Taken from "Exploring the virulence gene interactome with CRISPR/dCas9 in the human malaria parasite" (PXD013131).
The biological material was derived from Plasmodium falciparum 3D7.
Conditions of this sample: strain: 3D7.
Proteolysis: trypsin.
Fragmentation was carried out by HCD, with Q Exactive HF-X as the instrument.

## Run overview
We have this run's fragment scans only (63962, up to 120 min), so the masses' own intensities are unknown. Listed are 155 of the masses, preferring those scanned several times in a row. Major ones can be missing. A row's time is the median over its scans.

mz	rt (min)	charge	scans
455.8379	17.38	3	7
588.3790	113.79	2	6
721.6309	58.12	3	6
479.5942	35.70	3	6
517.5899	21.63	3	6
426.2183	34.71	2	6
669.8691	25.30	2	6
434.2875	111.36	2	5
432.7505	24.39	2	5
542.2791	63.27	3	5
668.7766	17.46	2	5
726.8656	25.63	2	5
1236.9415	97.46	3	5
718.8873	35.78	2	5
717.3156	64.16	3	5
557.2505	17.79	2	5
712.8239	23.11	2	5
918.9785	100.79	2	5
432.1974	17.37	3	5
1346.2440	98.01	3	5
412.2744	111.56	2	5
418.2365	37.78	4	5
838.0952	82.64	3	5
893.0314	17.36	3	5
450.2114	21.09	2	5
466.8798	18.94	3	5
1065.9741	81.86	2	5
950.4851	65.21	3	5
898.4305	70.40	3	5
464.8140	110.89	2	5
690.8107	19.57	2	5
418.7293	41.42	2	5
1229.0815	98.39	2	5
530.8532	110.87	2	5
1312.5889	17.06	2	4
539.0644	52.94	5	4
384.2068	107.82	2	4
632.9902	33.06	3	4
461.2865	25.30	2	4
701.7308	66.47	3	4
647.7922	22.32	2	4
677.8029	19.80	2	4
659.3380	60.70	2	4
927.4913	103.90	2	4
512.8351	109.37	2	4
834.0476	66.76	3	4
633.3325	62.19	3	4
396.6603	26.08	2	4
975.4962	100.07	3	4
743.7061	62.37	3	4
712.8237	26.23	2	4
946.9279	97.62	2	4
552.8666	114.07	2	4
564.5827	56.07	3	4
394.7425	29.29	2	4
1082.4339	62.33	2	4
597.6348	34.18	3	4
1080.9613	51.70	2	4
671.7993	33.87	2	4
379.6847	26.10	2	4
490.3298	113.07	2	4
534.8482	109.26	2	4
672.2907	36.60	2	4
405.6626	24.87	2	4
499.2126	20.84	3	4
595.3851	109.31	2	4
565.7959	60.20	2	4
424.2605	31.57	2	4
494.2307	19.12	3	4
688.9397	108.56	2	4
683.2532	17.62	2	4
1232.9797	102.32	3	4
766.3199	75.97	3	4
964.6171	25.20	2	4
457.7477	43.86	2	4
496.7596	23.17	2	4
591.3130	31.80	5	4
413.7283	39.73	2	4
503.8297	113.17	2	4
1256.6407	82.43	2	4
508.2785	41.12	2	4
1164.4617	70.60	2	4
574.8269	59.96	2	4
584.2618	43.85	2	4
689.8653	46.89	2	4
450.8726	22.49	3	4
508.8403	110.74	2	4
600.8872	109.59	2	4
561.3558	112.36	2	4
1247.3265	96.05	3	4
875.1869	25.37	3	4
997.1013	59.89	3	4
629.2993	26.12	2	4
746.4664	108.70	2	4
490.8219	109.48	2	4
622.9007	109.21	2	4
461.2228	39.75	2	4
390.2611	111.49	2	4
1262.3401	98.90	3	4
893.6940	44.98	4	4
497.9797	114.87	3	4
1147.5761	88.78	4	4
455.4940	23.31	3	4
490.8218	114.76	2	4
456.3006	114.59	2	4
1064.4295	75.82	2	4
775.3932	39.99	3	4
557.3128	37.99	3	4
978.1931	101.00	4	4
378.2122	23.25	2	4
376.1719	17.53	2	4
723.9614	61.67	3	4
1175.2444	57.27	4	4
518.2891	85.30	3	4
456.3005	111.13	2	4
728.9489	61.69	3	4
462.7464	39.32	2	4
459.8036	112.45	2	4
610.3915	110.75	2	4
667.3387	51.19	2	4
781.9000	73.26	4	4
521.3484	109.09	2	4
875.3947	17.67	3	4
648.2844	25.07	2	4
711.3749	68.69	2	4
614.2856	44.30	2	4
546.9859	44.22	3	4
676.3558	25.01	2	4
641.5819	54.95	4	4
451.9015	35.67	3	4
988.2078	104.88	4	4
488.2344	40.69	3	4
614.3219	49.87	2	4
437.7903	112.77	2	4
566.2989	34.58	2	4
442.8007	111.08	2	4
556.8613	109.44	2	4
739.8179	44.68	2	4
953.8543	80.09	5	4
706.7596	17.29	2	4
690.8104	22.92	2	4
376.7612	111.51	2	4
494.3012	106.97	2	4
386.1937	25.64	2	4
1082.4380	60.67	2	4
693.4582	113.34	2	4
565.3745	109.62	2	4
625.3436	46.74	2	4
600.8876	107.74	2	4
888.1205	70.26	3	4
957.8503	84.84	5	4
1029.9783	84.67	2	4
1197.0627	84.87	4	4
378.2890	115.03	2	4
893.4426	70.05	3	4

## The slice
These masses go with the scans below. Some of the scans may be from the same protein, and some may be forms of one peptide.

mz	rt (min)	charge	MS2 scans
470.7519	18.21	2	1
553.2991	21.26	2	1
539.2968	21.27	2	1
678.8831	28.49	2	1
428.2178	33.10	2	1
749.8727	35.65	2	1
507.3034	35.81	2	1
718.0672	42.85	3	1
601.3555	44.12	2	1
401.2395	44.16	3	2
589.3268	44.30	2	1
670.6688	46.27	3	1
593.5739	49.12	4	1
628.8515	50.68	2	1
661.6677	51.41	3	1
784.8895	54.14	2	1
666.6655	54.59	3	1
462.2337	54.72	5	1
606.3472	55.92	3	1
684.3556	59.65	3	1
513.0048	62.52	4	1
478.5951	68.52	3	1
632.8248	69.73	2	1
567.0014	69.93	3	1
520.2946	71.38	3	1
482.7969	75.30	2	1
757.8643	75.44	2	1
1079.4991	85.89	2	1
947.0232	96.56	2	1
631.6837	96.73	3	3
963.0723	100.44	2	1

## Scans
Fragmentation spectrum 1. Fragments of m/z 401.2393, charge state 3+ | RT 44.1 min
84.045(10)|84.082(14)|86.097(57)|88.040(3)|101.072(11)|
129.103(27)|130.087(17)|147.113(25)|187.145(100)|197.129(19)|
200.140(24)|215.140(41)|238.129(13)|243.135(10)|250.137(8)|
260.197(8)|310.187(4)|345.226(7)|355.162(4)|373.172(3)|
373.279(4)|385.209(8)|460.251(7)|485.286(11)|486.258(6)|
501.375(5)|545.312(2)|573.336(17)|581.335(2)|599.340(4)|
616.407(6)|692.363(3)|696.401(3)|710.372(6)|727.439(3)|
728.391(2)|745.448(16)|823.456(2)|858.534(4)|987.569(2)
Hits:
1) TIEIEDKIIK (near certain)
Source protein: Ras-related protein Rab-1B (PF3D7_0512600, A0A5K1K8H7)
Fragment assignments: 187.15: y(3) 2+, 86.10: imm. L/I, 215.14: b(2), 129.10: y(1)-H2O, 147.11: y(1), 197.13: b(2)-H2O, 130.09: y(1)-NH3, 745.45: y(6), 84.08: imm. K-NH3, 485.29: y(8)-H2O 2+, 84.05: imm. E-H2O, 243.14: IE internal, 260.20: y(2), 616.41: y(5), 486.26: IEDK internal, 501.38: y(4), 373.28: y(3), 355.16: EDK-H2O internal, 858.53: y(7), 373.17: EDK internal, 88.04: imm. D, 727.44: y(6)-H2O, 987.57: y(8)

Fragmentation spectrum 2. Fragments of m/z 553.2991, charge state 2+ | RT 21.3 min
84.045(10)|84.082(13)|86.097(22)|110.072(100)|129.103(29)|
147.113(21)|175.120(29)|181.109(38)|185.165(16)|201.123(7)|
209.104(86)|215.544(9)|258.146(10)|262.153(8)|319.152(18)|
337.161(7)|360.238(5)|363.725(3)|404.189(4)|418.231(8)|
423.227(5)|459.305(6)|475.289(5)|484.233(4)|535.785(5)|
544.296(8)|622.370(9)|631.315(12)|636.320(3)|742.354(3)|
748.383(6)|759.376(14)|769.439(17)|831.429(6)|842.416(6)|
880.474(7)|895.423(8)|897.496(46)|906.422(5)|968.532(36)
Hits:
1) HAQFYVGKR (near certain)
Source protein: 60S ribosomal protein L35ae, putative (PF3D7_1142600, Q8IHT9)
Fragment assignments: 110.07: imm. H, 209.10: b(2), 897.50: y(7), 181.11: a(2), 968.53: y(8), 175.12: y(1), 319.15: b(3)-H2O, 769.44: y(6), 84.08: imm. K-NH3, 84.05: imm. Q-NH3, 622.37: y(5), 544.30: prec-H2O 2+, 337.16: b(3), 880.47: y(7)-NH3, 459.31: y(4), 360.24: y(3), 484.23: b(4)

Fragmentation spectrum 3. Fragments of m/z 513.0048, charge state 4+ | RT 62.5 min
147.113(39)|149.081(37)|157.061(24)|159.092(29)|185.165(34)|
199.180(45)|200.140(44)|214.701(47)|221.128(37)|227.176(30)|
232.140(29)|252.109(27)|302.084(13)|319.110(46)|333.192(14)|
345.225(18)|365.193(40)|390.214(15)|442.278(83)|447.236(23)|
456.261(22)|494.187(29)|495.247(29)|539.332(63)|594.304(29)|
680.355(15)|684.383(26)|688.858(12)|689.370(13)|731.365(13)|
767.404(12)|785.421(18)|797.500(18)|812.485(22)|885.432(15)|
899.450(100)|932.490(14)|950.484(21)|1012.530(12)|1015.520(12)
Hits:
1) NSDENILNHLPAHFNWK (near certain)
Source protein: Glutamine-dependent NAD(+) synthetase, putative (PF3D7_0926700, Q8I2P2)
Fragment assignments: 899.45: y(7), 365.19: LNH internal, 147.11: y(1), 594.30: y(4), 159.09: imm. W, 447.24: y(3), 680.36: y(11)-NH3 2+, 333.19: y(2), 731.37: y(5), 1012.53: y(8), 688.86: y(11) 2+

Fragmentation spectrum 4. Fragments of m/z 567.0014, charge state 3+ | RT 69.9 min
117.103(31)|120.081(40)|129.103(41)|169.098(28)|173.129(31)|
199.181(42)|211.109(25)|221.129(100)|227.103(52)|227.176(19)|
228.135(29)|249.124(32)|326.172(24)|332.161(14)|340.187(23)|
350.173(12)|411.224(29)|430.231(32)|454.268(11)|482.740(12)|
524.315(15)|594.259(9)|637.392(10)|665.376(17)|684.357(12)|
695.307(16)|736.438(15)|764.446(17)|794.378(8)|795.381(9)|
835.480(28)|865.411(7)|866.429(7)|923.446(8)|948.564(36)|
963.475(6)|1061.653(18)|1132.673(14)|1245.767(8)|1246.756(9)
Hits:
1) VQPELAILAVNTFRK (near certain)
Source protein: AP complex subunit beta (PF3D7_0528100, Q8I3I6)
Fragment assignments: 129.10: y(1)-H2O, 120.08: imm. F, 948.56: y(8), 411.22: PELA internal, 228.14: b(2), 835.48: y(7), 211.11: b(2)-NH3, 340.19: PEL internal, 1061.65: y(9), 665.38: y(5), 764.45: y(6), 736.44: y(13) 2+, 637.39: PELAIL internal, 1245.77: y(11)

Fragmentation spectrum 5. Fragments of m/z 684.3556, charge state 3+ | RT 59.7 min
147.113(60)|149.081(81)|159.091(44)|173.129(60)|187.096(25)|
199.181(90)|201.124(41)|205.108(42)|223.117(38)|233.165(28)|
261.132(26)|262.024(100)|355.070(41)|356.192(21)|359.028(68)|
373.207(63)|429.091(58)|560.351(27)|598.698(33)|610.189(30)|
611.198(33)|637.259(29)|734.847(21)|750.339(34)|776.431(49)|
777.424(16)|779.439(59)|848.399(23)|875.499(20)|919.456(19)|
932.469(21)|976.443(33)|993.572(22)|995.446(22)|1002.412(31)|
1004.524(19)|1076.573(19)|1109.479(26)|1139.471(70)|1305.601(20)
Hits:
1) LIQNLYDDAEVTDSLGRK picked at isotope +1 (very likely)
Source protein: Myosin-A (Q9U3U9)
Fragment assignments: 199.18: a(2), 147.11: y(1), 776.43: y(7), 560.35: y(5), 848.40: y(15) 2+, 734.85: y(13) 2+, 875.50: y(8), 1004.52: y(9)

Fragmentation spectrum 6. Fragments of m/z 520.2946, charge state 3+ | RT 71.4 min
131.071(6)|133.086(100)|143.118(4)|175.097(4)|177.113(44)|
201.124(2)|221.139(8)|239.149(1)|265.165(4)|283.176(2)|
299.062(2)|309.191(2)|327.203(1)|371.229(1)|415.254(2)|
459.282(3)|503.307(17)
Hits:
1) GLDISEEIKNSLLK (toss-up)
Source protein: Eukaryotic translation initiation factor 2 subunit 1 (eIF2alpha, Q8IBH7), if the peptide is right
Fragment assignments: 143.12: a(2)

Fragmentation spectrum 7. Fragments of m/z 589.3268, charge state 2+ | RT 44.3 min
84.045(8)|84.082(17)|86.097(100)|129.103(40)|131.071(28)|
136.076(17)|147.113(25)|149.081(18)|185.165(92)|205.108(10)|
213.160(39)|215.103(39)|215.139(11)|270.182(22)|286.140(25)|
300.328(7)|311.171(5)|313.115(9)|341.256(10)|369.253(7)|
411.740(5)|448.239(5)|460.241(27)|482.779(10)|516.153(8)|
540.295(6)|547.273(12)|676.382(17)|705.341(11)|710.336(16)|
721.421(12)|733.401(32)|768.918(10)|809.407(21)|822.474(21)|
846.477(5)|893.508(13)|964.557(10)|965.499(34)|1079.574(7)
Hits:
1) IVGVVYSPESK (near certain)
Source protein: CST complex subunit STN1 (PF3D7_1132300, Q8II42)
Fragment assignments: 86.10: imm. L/I, 185.17: a(2), 129.10: y(1)-H2O, 213.16: b(2), 965.50: y(9), 460.24: y(4), 147.11: y(1), 270.18: b(3), 809.41: y(7), 84.08: imm. K-NH3, 136.08: imm. Y, 710.34: y(6), 547.27: y(5), 341.26: a(4), 84.05: imm. E-H2O, 369.25: b(4)

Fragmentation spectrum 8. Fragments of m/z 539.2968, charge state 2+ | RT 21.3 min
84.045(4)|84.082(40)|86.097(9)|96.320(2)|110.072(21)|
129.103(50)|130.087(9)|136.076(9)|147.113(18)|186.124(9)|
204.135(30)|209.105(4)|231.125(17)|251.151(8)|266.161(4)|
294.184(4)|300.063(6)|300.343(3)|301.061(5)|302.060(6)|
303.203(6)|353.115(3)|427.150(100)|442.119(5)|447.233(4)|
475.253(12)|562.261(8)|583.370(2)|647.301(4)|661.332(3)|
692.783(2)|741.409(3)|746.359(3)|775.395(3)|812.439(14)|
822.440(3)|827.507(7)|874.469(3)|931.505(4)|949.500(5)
Hits:
1) KHAQFYVGK (near certain)
Source protein: 60S ribosomal protein L35ae, putative (PF3D7_1142600, Q8IHT9)
Fragment assignments: 129.10: y(1)-H2O, 84.08: imm. K-NH3, 204.14: y(2), 110.07: imm. H, 147.11: y(1), 812.44: y(7), 475.25: y(8) 2+, 130.09: y(1)-NH3, 186.12: y(2)-H2O, 136.08: imm. Y, 303.20: y(3), 949.50: y(8), 266.16: b(2), 84.05: imm. Q-NH3, 874.47: b(7), 741.41: y(6), 775.40: b(6)

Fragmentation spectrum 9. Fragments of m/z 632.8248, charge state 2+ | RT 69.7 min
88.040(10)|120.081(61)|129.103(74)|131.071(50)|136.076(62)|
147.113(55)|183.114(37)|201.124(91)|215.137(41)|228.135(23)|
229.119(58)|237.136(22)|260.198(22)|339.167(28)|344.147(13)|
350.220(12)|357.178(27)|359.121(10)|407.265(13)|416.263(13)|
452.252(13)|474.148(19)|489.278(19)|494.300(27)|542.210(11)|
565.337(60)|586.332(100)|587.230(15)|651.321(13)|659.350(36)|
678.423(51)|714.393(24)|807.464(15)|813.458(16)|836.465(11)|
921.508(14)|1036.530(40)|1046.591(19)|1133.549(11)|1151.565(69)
Hits:
1) IDDNEIASFIK (near certain)
Source protein: Hemolysin III (PF3D7_1455400, Q8IKS4)
Fragment assignments: 201.12: a(2), 129.10: y(1)-H2O, 1151.57: y(10), 120.08: imm. F, 565.34: y(5), 229.12: b(2), 147.11: y(1), 678.42: y(6), 1036.53: y(9), 339.17: NEI-H2O internal, 357.18: NEI internal, 494.30: y(4), 260.20: y(2), 474.15: DDNE internal, 587.23: b(5), 807.46: y(7), 921.51: y(8), 452.25: y(8)-H2O 2+, 407.27: y(3), 344.15: b(3), 1133.55: y(10)-H2O, 359.12: DNE internal, 88.04: imm. D

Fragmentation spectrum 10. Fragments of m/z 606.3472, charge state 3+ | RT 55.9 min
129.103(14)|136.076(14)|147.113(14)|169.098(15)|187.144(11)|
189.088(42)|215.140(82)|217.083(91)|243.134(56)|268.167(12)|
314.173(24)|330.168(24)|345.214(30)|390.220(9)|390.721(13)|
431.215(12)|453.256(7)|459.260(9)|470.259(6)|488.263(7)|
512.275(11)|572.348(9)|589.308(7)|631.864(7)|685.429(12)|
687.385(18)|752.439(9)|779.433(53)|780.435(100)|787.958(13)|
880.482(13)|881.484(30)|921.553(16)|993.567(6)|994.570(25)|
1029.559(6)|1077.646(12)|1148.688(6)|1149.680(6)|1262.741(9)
Hits:
1) IEALQNAGVHVILNPTK (near certain)
Source protein: Succinate--CoA ligase [ADP-forming] subunit alpha, mitochondrial (PF3D7_1108500, Q8IIR8)
Fragment assignments: 215.14: a(2), 243.13: b(2), 779.43: y(15)-NH3 2+, 345.21: y(3), 314.17: b(3), 687.39: y(13)-NH3 2+, 921.55: y(8), 129.10: y(1)-H2O, 147.11: y(1), 787.96: y(15) 2+, 1077.65: y(10), 685.43: y(6), 459.26: y(4), 1262.74: y(12), 572.35: y(5), 752.44: y(14) 2+, 631.86: y(12) 2+, 1148.69: y(11)

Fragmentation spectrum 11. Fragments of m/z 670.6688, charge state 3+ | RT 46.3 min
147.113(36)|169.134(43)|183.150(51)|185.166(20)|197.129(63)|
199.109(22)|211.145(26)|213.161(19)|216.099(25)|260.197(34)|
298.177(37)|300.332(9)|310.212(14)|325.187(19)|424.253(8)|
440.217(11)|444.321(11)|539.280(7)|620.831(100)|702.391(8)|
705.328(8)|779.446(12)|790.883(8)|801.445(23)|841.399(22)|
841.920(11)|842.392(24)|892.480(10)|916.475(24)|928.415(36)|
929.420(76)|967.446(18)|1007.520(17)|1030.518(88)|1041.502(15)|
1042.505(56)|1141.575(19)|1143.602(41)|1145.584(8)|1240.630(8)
Hits:
1) NTLTTNMNLDSSSLTNRK (very likely)
Source protein: Exportin-1, putative (PF3D7_0302900, O77312)
Fragment assignments: 147.11: y(1), 216.10: b(2), 841.40: y(15) 2+, 1007.52: y(9), 892.48: y(8), 790.88: y(14) 2+

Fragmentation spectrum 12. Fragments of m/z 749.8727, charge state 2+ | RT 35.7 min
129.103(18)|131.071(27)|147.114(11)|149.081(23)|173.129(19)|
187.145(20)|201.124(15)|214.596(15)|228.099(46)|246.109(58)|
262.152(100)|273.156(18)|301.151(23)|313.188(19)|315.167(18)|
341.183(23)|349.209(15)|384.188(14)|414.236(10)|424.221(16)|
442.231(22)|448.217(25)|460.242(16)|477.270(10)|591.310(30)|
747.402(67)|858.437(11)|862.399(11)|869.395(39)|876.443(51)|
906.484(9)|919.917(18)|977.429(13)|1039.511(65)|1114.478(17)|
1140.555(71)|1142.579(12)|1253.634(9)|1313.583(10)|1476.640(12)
Hits:
1) SGTLTYEGVNQTTK (near certain)
Source protein: Succinate--CoA ligase [ADP-forming] subunit alpha, mitochondrial (PF3D7_1108500, Q8IIR8)
Fragment assignments: 1140.56: y(10), 747.40: y(7), 1039.51: y(9), 246.11: b(3), 876.44: y(8), 228.10: b(3)-H2O, 591.31: y(5), 341.18: b(4)-H2O, 442.23: b(5)-H2O, 129.10: y(1)-H2O, 460.24: b(5), 349.21: y(3), 147.11: y(1), 858.44: y(8)-H2O, 477.27: y(4), 1253.63: y(11)

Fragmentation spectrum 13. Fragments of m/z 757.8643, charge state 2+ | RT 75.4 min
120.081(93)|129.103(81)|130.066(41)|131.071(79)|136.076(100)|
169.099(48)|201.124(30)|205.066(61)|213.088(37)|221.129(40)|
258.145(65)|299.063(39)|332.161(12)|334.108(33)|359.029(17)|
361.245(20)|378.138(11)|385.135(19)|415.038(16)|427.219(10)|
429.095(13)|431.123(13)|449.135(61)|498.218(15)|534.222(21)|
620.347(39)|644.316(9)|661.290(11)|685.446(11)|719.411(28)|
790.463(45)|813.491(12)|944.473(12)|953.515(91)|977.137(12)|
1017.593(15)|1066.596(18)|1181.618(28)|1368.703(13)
Hits:
1) M[Oxidation]GEDIYAVMQTLK (near certain)
Source protein: Succinate--CoA ligase [ADP-forming] subunit alpha, mitochondrial (PF3D7_1108500, Q8IIR8)
Fragment assignments: 136.08: imm. Y, 953.52: y(8), 129.10: y(1)-H2O, 449.14: b(4), 205.07: b(2), 790.46: y(7), 620.35: y(5), 334.11: b(3), 1181.62: y(10), 719.41: y(6), 361.25: y(3), 385.14: b(4)-CH4SO, 1066.60: y(9), 498.22: b(5)-CH4SO, 431.12: b(4)-H2O

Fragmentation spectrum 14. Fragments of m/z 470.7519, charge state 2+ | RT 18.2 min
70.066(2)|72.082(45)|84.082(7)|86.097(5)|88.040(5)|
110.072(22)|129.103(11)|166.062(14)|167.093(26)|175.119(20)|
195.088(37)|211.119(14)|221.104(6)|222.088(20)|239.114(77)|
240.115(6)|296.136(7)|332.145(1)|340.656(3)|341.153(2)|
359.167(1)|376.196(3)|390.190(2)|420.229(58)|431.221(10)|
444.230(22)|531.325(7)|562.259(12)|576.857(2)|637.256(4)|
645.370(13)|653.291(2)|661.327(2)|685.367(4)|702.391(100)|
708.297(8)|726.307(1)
Hits:
1) THGNSGVIR (near certain)
Source protein: 60S ribosomal protein L35ae, putative (PF3D7_1142600, Q8IHT9)
Fragment assignments: 702.39: y(7), 239.11: b(2), 420.23: y(8) 2+, 72.08: imm. V, 195.09: HG internal, 167.09: HG-CO internal, 110.07: imm. H, 175.12: y(1), 211.12: a(2), 645.37: y(6), 296.14: b(3), 531.33: y(5), 221.10: b(2)-H2O, 86.10: imm. L/I, 685.37: y(7)-NH3

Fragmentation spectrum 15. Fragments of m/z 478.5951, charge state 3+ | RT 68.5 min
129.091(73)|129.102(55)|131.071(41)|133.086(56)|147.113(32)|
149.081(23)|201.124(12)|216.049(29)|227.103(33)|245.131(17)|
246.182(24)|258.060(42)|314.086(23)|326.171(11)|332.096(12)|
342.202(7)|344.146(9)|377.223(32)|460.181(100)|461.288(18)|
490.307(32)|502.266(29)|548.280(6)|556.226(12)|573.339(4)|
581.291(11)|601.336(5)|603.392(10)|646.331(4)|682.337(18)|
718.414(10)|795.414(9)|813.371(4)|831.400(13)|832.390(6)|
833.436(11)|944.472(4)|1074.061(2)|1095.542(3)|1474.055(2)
Hits:
1) KFPEVDDLIMVK (near certain)
Source protein: Eukaryotic translation initiation factor 2 subunit 1 (eIF2alpha, Q8IBH7)
Fragment assignments: 129.10: y(1)-H2O, 147.11: y(1), 377.22: y(3), 490.31: y(4), 502.27: b(4), 246.18: y(2), 556.23: PEVDD internal, 326.17: PEV internal, 603.39: y(5), 718.41: y(6), 344.15: EVD internal, 342.20: DLI internal, 601.34: b(5), 813.37: b(7)-H2O, 573.34: a(5), 944.47: b(8)

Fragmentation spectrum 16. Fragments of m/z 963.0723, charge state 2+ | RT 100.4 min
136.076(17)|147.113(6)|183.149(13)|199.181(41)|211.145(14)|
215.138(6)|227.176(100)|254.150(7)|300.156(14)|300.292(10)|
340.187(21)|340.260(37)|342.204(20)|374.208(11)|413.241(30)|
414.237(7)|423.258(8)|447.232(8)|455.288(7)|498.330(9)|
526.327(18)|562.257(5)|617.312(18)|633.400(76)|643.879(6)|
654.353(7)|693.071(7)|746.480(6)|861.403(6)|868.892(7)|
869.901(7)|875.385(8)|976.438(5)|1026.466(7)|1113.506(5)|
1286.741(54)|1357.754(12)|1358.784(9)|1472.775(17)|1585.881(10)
Hits:
1) ILILDAPTNDLLPLYIK (near certain)
Source protein: Protein tyrosine phosphatase (PF3D7_1113100, Q8IIN1)
Fragment assignments: 227.18: b(2), 633.40: y(5), 1286.74: y(11), 199.18: a(2), 340.26: b(3), 413.24: ILDA internal, 342.20: ILD internal, 1472.78: y(13), 136.08: imm. Y, 300.16: LDA internal, 211.15: LP internal, 183.15: LP-CO internal, 1357.75: y(12), 374.21: PLY internal, 1585.88: y(14), 423.26: y(3), 455.29: LILD internal, 746.48: y(6), 643.88: y(11) 2+, 147.11: y(1)

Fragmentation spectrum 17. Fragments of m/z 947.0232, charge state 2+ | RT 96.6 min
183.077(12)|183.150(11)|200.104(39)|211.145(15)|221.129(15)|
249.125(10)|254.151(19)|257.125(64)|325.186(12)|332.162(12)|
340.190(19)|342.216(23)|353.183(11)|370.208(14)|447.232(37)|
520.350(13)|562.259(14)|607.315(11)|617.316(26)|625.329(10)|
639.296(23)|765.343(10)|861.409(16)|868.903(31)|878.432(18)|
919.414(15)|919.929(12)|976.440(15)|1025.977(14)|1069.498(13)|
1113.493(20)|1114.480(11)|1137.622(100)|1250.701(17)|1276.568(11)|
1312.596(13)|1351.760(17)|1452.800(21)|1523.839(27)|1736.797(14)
Hits:
1) AQGIATTIPEDLYFLIK (near certain)
Source protein: 40S ribosomal protein S15 (PF3D7_1358800, Q8IDB0)
Fragment assignments: 1137.62: y(9), 257.13: b(3), 200.10: b(2), 1523.84: y(13), 342.22: a(4), 1452.80: y(12), 340.19: IPE internal, 1250.70: y(10), 1351.76: y(11), 211.15: IP internal, 370.21: b(4), 520.35: y(4), 183.08: b(2)-NH3, 183.15: IP-CO internal, 353.18: b(4)-NH3, 625.33: b(7)-H2O, 765.34: PEDLYF internal

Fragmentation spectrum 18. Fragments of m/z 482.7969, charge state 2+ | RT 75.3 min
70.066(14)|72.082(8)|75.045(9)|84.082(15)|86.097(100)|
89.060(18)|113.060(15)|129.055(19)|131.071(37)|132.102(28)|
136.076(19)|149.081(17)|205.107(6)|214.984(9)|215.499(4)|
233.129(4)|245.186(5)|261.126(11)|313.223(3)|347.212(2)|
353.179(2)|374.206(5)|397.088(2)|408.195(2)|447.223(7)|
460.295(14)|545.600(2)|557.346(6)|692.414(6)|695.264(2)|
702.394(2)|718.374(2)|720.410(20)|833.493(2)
Hits:
1) KAIFPYIL (near certain)
Source protein: 3-oxo-5-alpha-steroid 4-dehydrogenase, putative (PF3D7_1135900, Q8II05)
Fragment assignments: 86.10: imm. L/I, 132.10: y(1), 720.41: b(6), 136.08: imm. Y, 84.08: imm. K-NH3, 70.07: imm. P, 460.30: b(4), 261.13: PY internal, 692.41: a(6), 557.35: b(5), 245.19: y(2), 374.21: PYI internal, 233.13: PY-CO internal, 313.22: b(3), 408.20: FPY internal, 833.49: b(7), 702.39: b(6)-H2O

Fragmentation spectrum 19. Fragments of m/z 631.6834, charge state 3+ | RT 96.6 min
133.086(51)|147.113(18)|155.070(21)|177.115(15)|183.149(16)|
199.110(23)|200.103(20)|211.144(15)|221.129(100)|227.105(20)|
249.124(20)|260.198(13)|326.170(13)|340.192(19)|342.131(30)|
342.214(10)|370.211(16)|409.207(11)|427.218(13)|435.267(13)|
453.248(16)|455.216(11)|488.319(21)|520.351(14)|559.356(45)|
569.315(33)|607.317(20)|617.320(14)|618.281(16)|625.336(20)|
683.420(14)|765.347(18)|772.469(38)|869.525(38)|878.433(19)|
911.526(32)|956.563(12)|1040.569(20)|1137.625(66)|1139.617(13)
The same neutral mass as scan 17, at another charge and at about the same time. The peaks in common include scan 17's b(2), b(4), y(4) and y(9).
Hits:
1) AQGIATTIPEDLYFLIK (near certain)
Source protein: 40S ribosomal protein S15 (PF3D7_1358800, Q8IDB0)
Fragment assignments: 1137.63: y(9), 569.32: y(9) 2+, 911.53: y(7), 342.13: PED internal, 1040.57: y(8), 625.34: b(7)-H2O, 200.10: b(2), 765.35: PEDLYF internal, 147.11: y(1), 618.28: PEDLY internal, 370.21: b(4), 683.42: y(5), 520.35: y(4), 260.20: y(2), 455.22: IPED internal, 342.21: y(5) 2+

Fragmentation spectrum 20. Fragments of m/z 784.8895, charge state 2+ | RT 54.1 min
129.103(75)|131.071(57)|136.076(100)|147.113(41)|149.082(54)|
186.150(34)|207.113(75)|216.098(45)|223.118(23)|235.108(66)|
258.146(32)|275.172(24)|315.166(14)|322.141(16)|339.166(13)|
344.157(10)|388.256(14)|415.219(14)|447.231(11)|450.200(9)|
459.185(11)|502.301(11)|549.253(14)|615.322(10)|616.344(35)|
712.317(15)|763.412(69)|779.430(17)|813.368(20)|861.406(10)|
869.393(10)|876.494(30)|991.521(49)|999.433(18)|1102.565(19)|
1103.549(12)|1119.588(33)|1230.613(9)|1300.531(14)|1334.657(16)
Hits:
1) YASQQDIFNNLQK (near certain)
Source protein: CST complex subunit STN1 (PF3D7_1132300, Q8II42)
Fragment assignments: 136.08: imm. Y, 129.10: y(1)-H2O, 207.11: a(2), 763.41: y(6), 235.11: b(2), 991.52: y(8), 216.10: SQ internal, 147.11: y(1), 616.34: y(5), 1119.59: y(9), 258.15: y(2)-NH3, 876.49: y(7), 275.17: y(2), 1102.57: y(9)-NH3, 322.14: b(3), 388.26: y(3), 502.30: y(4), 459.19: SQQD internal, 615.32: y(10)-H2O 2+, 344.16: SQQ internal, 450.20: b(4), 1230.61: y(10)-NH3

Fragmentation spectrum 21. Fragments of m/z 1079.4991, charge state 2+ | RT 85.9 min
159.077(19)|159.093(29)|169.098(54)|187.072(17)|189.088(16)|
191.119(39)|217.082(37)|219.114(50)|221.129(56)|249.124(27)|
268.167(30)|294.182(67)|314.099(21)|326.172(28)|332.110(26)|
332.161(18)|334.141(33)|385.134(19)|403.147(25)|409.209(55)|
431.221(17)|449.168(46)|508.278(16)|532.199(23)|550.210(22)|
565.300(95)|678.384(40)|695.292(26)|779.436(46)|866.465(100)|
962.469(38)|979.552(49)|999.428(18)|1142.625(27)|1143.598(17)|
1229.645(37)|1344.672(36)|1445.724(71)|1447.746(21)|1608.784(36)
Hits:
1) FADDTYTDSYISTIGVDFK (near certain)
Source protein: Ras-related protein Rab-1B (PF3D7_0512600, A0A5K1K8H7)
Fragment assignments: 866.47: y(8), 565.30: y(5), 1445.72: y(13), 294.18: y(2), 409.21: y(3), 219.11: b(2), 979.55: y(9), 779.44: y(7), 449.17: b(4), 678.38: y(6), 191.12: a(2), 1229.65: y(11), 217.08: DT internal, 1344.67: y(12), 1608.78: y(14), 334.14: b(3), 332.11: DDT internal, 403.15: ADDT internal, 314.10: DDT-H2O internal, 159.08: AD-CO internal, 187.07: AD internal, 189.09: ST internal, 508.28: y(4)

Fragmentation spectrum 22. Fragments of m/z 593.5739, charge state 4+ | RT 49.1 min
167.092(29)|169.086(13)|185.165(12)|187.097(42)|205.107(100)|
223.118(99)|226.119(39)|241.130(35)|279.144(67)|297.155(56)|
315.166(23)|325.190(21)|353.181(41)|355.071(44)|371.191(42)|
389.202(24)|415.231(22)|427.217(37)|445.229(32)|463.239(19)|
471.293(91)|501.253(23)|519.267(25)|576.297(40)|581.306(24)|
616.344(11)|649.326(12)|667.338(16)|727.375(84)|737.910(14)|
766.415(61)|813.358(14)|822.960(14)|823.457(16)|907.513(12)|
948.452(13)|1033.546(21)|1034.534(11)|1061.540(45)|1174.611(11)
Hits:
1) KGQTPSQIGATLRDNYGIPQVK (very likely)
Source protein: 40S ribosomal protein S15 (PF3D7_1358800, Q8IDB0)
Fragment assignments: 471.29: y(4), 727.38: b(7), 766.42: y(14) 2+, 297.16: b(3)-NH3, 581.31: b(6)-H2O, 415.23: b(4), 1033.55: y(9), 325.19: PQV internal, 823.46: y(15) 2+ isotope, 737.91: y(13) 2+, 822.96: y(15) 2+

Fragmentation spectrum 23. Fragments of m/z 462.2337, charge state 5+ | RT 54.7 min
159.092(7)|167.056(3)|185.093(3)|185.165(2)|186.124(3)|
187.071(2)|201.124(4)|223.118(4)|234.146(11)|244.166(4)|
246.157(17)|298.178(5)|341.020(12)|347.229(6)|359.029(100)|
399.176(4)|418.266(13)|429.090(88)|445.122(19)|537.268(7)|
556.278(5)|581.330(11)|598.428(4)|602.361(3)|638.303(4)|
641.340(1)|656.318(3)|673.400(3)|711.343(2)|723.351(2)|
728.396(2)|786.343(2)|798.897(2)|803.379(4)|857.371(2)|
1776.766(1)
Hits: no peptide assigned

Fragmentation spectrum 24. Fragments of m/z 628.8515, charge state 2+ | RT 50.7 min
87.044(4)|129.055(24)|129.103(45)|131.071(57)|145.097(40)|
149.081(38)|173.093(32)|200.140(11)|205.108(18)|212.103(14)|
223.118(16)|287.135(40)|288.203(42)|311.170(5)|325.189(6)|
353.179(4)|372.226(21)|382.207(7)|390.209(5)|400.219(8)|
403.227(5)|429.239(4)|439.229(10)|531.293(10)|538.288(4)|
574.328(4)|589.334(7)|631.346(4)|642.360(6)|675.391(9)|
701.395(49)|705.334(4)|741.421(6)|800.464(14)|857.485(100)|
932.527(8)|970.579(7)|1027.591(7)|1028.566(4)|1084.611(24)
Hits:
1) TAGGIGVAVQDIR (near certain)
Source protein: Ribonucleoside-diphosphate reductase (PF3D7_1437200, Q8IL94)
Fragment assignments: 857.49: y(8), 701.40: y(6), 288.20: y(2), 287.14: b(4), 145.10: a(2), 173.09: b(2), 1084.61: y(11), 372.23: a(5), 212.10: b(3)-H2O, 800.46: y(7), 439.23: b(6)-H2O, 531.29: y(4), 400.22: b(5), 382.21: b(5)-H2O, 970.58: y(9), 1027.59: y(10), 403.23: y(3)

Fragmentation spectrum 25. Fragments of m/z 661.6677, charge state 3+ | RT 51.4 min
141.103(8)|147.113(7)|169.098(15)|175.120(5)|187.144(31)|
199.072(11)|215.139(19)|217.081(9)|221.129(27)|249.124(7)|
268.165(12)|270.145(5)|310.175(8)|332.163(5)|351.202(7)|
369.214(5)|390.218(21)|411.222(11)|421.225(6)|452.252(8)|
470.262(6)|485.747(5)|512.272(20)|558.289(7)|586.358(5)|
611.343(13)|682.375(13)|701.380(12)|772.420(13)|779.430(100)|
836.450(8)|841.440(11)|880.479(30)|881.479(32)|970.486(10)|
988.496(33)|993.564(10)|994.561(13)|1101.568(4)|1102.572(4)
Hits:
1) MFM[Oxidation]FSTNILNRVTTYK picked at isotope +1 (toss-up)
2) M[Oxidation]FMFSTNILNRVTTYK picked at isotope +1 (toss-up)
The site of the modification is ambiguous.
Source protein: Uncharacterized protein (PF3D7_0719400, Q8IBQ8)
Fragment assignments under the best match: 881.48: y(7), 512.27: y(4), 994.56: y(8), 611.34: y(5), 411.22: y(3), 310.18: y(2), 147.11: y(1)

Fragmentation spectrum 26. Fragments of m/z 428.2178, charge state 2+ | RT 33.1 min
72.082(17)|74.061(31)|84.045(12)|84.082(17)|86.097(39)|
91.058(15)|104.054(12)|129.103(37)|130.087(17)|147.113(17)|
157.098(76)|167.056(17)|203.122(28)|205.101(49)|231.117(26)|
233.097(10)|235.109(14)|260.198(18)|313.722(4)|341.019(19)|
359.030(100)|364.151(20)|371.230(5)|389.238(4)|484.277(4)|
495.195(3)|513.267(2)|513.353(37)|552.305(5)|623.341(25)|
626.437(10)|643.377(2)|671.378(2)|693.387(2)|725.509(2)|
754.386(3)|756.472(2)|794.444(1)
Hits:
1) TMAYEIK (near certain)
Source protein: Ras-related protein Rab-1B (PF3D7_0512600, A0A5K1K8H7)
Fragment assignments: 205.10: a(2), 86.10: imm. L/I, 129.10: y(1)-H2O, 74.06: a(1), 623.34: y(5), 364.15: AYE internal, 260.20: y(2), 84.08: imm. K-NH3, 147.11: y(1), 130.09: y(1)-NH3, 104.05: imm. M, 84.05: imm. E-H2O, 233.10: b(2), 552.31: y(4), 371.23: y(3)-H2O, 389.24: y(3), 495.20: MAYE internal, 754.39: y(6)

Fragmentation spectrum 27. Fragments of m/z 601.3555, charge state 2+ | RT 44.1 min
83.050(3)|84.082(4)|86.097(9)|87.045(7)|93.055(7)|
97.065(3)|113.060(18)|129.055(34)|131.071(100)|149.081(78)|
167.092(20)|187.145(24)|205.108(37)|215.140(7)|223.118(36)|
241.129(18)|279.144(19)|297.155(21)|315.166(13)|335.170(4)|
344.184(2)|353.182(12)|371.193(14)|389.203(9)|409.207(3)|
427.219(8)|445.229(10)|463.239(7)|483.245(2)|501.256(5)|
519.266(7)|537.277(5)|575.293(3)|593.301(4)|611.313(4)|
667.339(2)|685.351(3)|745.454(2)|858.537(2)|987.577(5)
The same neutral mass as scan 1, at another charge and at about the same time. Shared peaks include scan 1's b(2), y(6), y(7) and y(8).
Hits:
1) TIEIEDKIIK (very likely)
Source protein: Ras-related protein Rab-1B (PF3D7_0512600, A0A5K1K8H7)
Fragment assignments: 187.15: a(2), 86.10: imm. L/I, 215.14: b(2), 987.58: y(8), 84.08: imm. K-NH3, 858.54: y(7), 344.18: b(3), 745.45: y(6)

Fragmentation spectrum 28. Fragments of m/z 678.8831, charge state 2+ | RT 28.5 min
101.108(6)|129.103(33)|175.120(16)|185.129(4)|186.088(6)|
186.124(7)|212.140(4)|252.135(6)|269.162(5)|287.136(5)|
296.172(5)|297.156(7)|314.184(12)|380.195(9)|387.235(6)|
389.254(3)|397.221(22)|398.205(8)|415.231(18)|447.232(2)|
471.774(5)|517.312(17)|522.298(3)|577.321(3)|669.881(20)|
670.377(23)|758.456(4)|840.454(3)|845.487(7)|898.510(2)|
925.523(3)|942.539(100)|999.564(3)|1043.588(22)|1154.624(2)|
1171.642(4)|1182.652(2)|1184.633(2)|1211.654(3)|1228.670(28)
Hits:
1) KGQTPSQIGATLR (near certain)
Source protein: 40S ribosomal protein S15 (PF3D7_1358800, Q8IDB0)
Fragment assignments: 942.54: y(9), 1228.67: y(12), 670.38: prec-NH3 2+, 1043.59: y(10), 397.22: b(4)-H2O, 669.88: prec-H2O 2+, 415.23: b(4), 517.31: y(5), 175.12: y(1), 314.18: b(3), 398.21: b(4)-NH3, 845.49: y(8), 297.16: b(3)-NH3, 186.12: b(2), 101.11: a(1), 186.09: GQ internal, 387.24: a(4), 296.17: b(3)-H2O, 287.14: GQT internal, 471.77: y(9) 2+, 758.46: y(7), 1171.64: y(11), 840.45: b(8), 577.32: y(11)-H2O 2+, 389.25: y(3), 522.30: y(10) 2+, 1154.62: y(11)-NH3, 1182.65: b(12)

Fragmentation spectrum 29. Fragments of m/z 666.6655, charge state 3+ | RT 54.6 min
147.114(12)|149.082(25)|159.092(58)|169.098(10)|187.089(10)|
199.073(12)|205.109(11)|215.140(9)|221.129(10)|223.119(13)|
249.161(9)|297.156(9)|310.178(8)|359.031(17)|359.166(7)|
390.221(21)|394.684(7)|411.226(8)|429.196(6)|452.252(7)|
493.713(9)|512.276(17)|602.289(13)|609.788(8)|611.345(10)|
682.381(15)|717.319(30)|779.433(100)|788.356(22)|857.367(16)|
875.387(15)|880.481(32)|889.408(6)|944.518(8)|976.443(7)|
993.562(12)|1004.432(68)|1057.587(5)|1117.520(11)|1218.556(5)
Hits:
1) M[Oxidation]FM[Oxidation]FSTNILNRVTTYK (likely)
Source protein: Uncharacterized protein (PF3D7_0719400, Q8IBQ8), if the peptide is right
Fragment assignments: 1004.43: b(8), 512.28: y(4), 147.11: y(1), 1117.52: b(9), 611.35: y(5), 411.23: y(3), 310.18: y(2)

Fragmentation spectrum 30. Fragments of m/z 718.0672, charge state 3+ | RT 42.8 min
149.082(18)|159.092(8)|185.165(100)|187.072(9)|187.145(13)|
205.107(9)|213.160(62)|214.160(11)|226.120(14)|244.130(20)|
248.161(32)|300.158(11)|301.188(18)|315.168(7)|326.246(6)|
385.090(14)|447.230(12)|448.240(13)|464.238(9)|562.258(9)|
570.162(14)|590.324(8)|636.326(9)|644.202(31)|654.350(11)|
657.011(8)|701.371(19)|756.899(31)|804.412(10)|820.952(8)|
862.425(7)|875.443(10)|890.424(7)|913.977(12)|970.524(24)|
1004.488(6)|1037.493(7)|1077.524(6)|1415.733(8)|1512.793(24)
Hits:
1) IVLADKPPIQEENKITDTK (very likely)
Source protein: AP complex subunit beta (PF3D7_0528100, Q8I3I6)
Fragment assignments: 185.17: a(2), 213.16: b(2), 248.16: y(2), 756.90: y(13) 2+, 970.52: y(17) 2+, 1512.79: y(13), 244.13: DK internal, 913.98: y(16) 2+, 300.16: LAD internal, 187.07: AD internal, 464.24: y(4), 820.95: y(14) 2+, 1415.73: y(12), 315.17: ADK internal, 1077.52: y(9), 326.25: b(3)

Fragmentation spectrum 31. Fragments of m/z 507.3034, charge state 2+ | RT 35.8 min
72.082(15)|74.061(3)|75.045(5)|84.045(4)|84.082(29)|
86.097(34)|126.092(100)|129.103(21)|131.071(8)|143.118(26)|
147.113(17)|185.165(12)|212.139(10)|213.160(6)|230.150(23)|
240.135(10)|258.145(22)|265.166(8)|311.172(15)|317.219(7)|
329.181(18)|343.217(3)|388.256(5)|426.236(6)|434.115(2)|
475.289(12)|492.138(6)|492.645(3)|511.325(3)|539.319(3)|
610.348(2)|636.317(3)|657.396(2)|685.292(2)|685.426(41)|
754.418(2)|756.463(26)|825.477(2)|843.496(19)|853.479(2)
Hits: not identified

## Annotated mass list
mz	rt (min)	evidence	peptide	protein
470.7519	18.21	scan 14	THGNSGVIR	60S ribosomal protein L35ae, putative (Q8IHT9)
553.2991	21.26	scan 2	HAQFYVGKR	60S ribosomal protein L35ae, putative (Q8IHT9)
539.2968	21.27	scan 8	KHAQFYVGK	60S ribosomal protein L35ae, putative (Q8IHT9)
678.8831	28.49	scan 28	KGQTPSQIGATLR	40S ribosomal protein S15 (Q8IDB0)
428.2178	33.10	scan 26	TMAYEIK	Ras-related protein Rab-1B (A0A5K1K8H7)
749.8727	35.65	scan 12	SGTLTYEGVNQTTK	Succinate--CoA ligase [ADP-forming] subunit alpha, mitochondrial (Q8IIR8)
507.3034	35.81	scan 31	unknown	-
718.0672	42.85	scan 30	IVLADKPPIQEENKITDTK	AP complex subunit beta (Q8I3I6)
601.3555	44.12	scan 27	TIEIEDKIIK	Ras-related protein Rab-1B (A0A5K1K8H7)
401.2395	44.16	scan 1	TIEIEDKIIK	Ras-related protein Rab-1B (A0A5K1K8H7)
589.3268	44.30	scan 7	IVGVVYSPESK	CST complex subunit STN1 (Q8II42)
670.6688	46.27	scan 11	NTLTTNMNLDSSSLTNRK	Exportin-1, putative (O77312)
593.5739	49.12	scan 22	KGQTPSQIGATLRDNYGIPQVK	40S ribosomal protein S15 (Q8IDB0)
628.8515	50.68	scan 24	TAGGIGVAVQDIR	Ribonucleoside-diphosphate reductase (Q8IL94)
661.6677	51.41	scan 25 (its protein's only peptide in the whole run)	MFM[Oxidation]FSTNILNRVTTYK picked at isotope +1 (site uncertain)	Uncharacterized protein (Q8IBQ8) (rests on one peptide)
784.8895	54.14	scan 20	YASQQDIFNNLQK	CST complex subunit STN1 (Q8II42)
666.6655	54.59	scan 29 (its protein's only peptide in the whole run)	M[Oxidation]FM[Oxidation]FSTNILNRVTTYK (uncertain)	Uncharacterized protein (Q8IBQ8), if the peptide is right (rests on one peptide)
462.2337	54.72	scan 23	unknown	-
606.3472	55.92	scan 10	IEALQNAGVHVILNPTK	Succinate--CoA ligase [ADP-forming] subunit alpha, mitochondrial (Q8IIR8)
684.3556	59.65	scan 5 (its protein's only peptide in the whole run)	LIQNLYDDAEVTDSLGRK picked at isotope +1	Myosin-A (Q9U3U9) (rests on one peptide)
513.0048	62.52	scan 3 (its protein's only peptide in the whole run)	NSDENILNHLPAHFNWK	Glutamine-dependent NAD(+) synthetase, putative (Q8I2P2) (rests on one peptide)
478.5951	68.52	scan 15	KFPEVDDLIMVK	eIF2alpha
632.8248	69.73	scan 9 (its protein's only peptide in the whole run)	IDDNEIASFIK	Hemolysin III (Q8IKS4) (rests on one peptide)
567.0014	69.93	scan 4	VQPELAILAVNTFRK	AP complex subunit beta (Q8I3I6)
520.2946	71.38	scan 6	GLDISEEIKNSLLK (uncertain)	eIF2alpha, if the peptide is right
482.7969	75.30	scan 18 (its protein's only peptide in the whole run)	KAIFPYIL	3-oxo-5-alpha-steroid 4-dehydrogenase, putative (Q8II05) (rests on one peptide)
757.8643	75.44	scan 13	M[Oxidation]GEDIYAVMQTLK	Succinate--CoA ligase [ADP-forming] subunit alpha, mitochondrial (Q8IIR8)
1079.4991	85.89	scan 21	FADDTYTDSYISTIGVDFK	Ras-related protein Rab-1B (A0A5K1K8H7)
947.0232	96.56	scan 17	AQGIATTIPEDLYFLIK	40S ribosomal protein S15 (Q8IDB0)
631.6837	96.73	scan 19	AQGIATTIPEDLYFLIK	40S ribosomal protein S15 (Q8IDB0)
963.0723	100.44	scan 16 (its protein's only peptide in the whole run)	ILILDAPTNDLLPLYIK	Protein tyrosine phosphatase (Q8IIN1) (rests on one peptide)

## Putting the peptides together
- Scans 1, 21, 26 and 27: 3 peptides of Ras-related protein Rab-1B (PF3D7_0512600, A0A5K1K8H7). These scans cover residues 28-46, 49-58 and 164-170 of its 200 residues.
- Scans 2, 8 and 14: 3 peptides of 60S ribosomal protein L35ae, putative (PF3D7_1142600, Q8IHT9). These scans cover residues 72-81 and 107-115 of its 140 residues.
- Scans 4 and 30: 2 peptides of AP complex subunit beta (PF3D7_0528100, Q8I3I6). These scans cover residues 79-93 and 542-560 of its 929 residues.
- Scans 7 and 20: 2 peptides of CST complex subunit STN1 (PF3D7_1132300, Q8II42). These scans cover residues 137-147 and 231-243 of its 273 residues.
- Scans 10, 12 and 13: 3 peptides of Succinate--CoA ligase [ADP-forming] subunit alpha, mitochondrial (PF3D7_1108500, Q8IIR8). These scans cover residues 182-195 and 298-327 of its 327 residues.
- Scans 17, 19, 22 and 28: 3 peptides of 40S ribosomal protein S15 (PF3D7_1358800, Q8IDB0). These scans cover residues 43-64 and 77-93 of its 151 residues.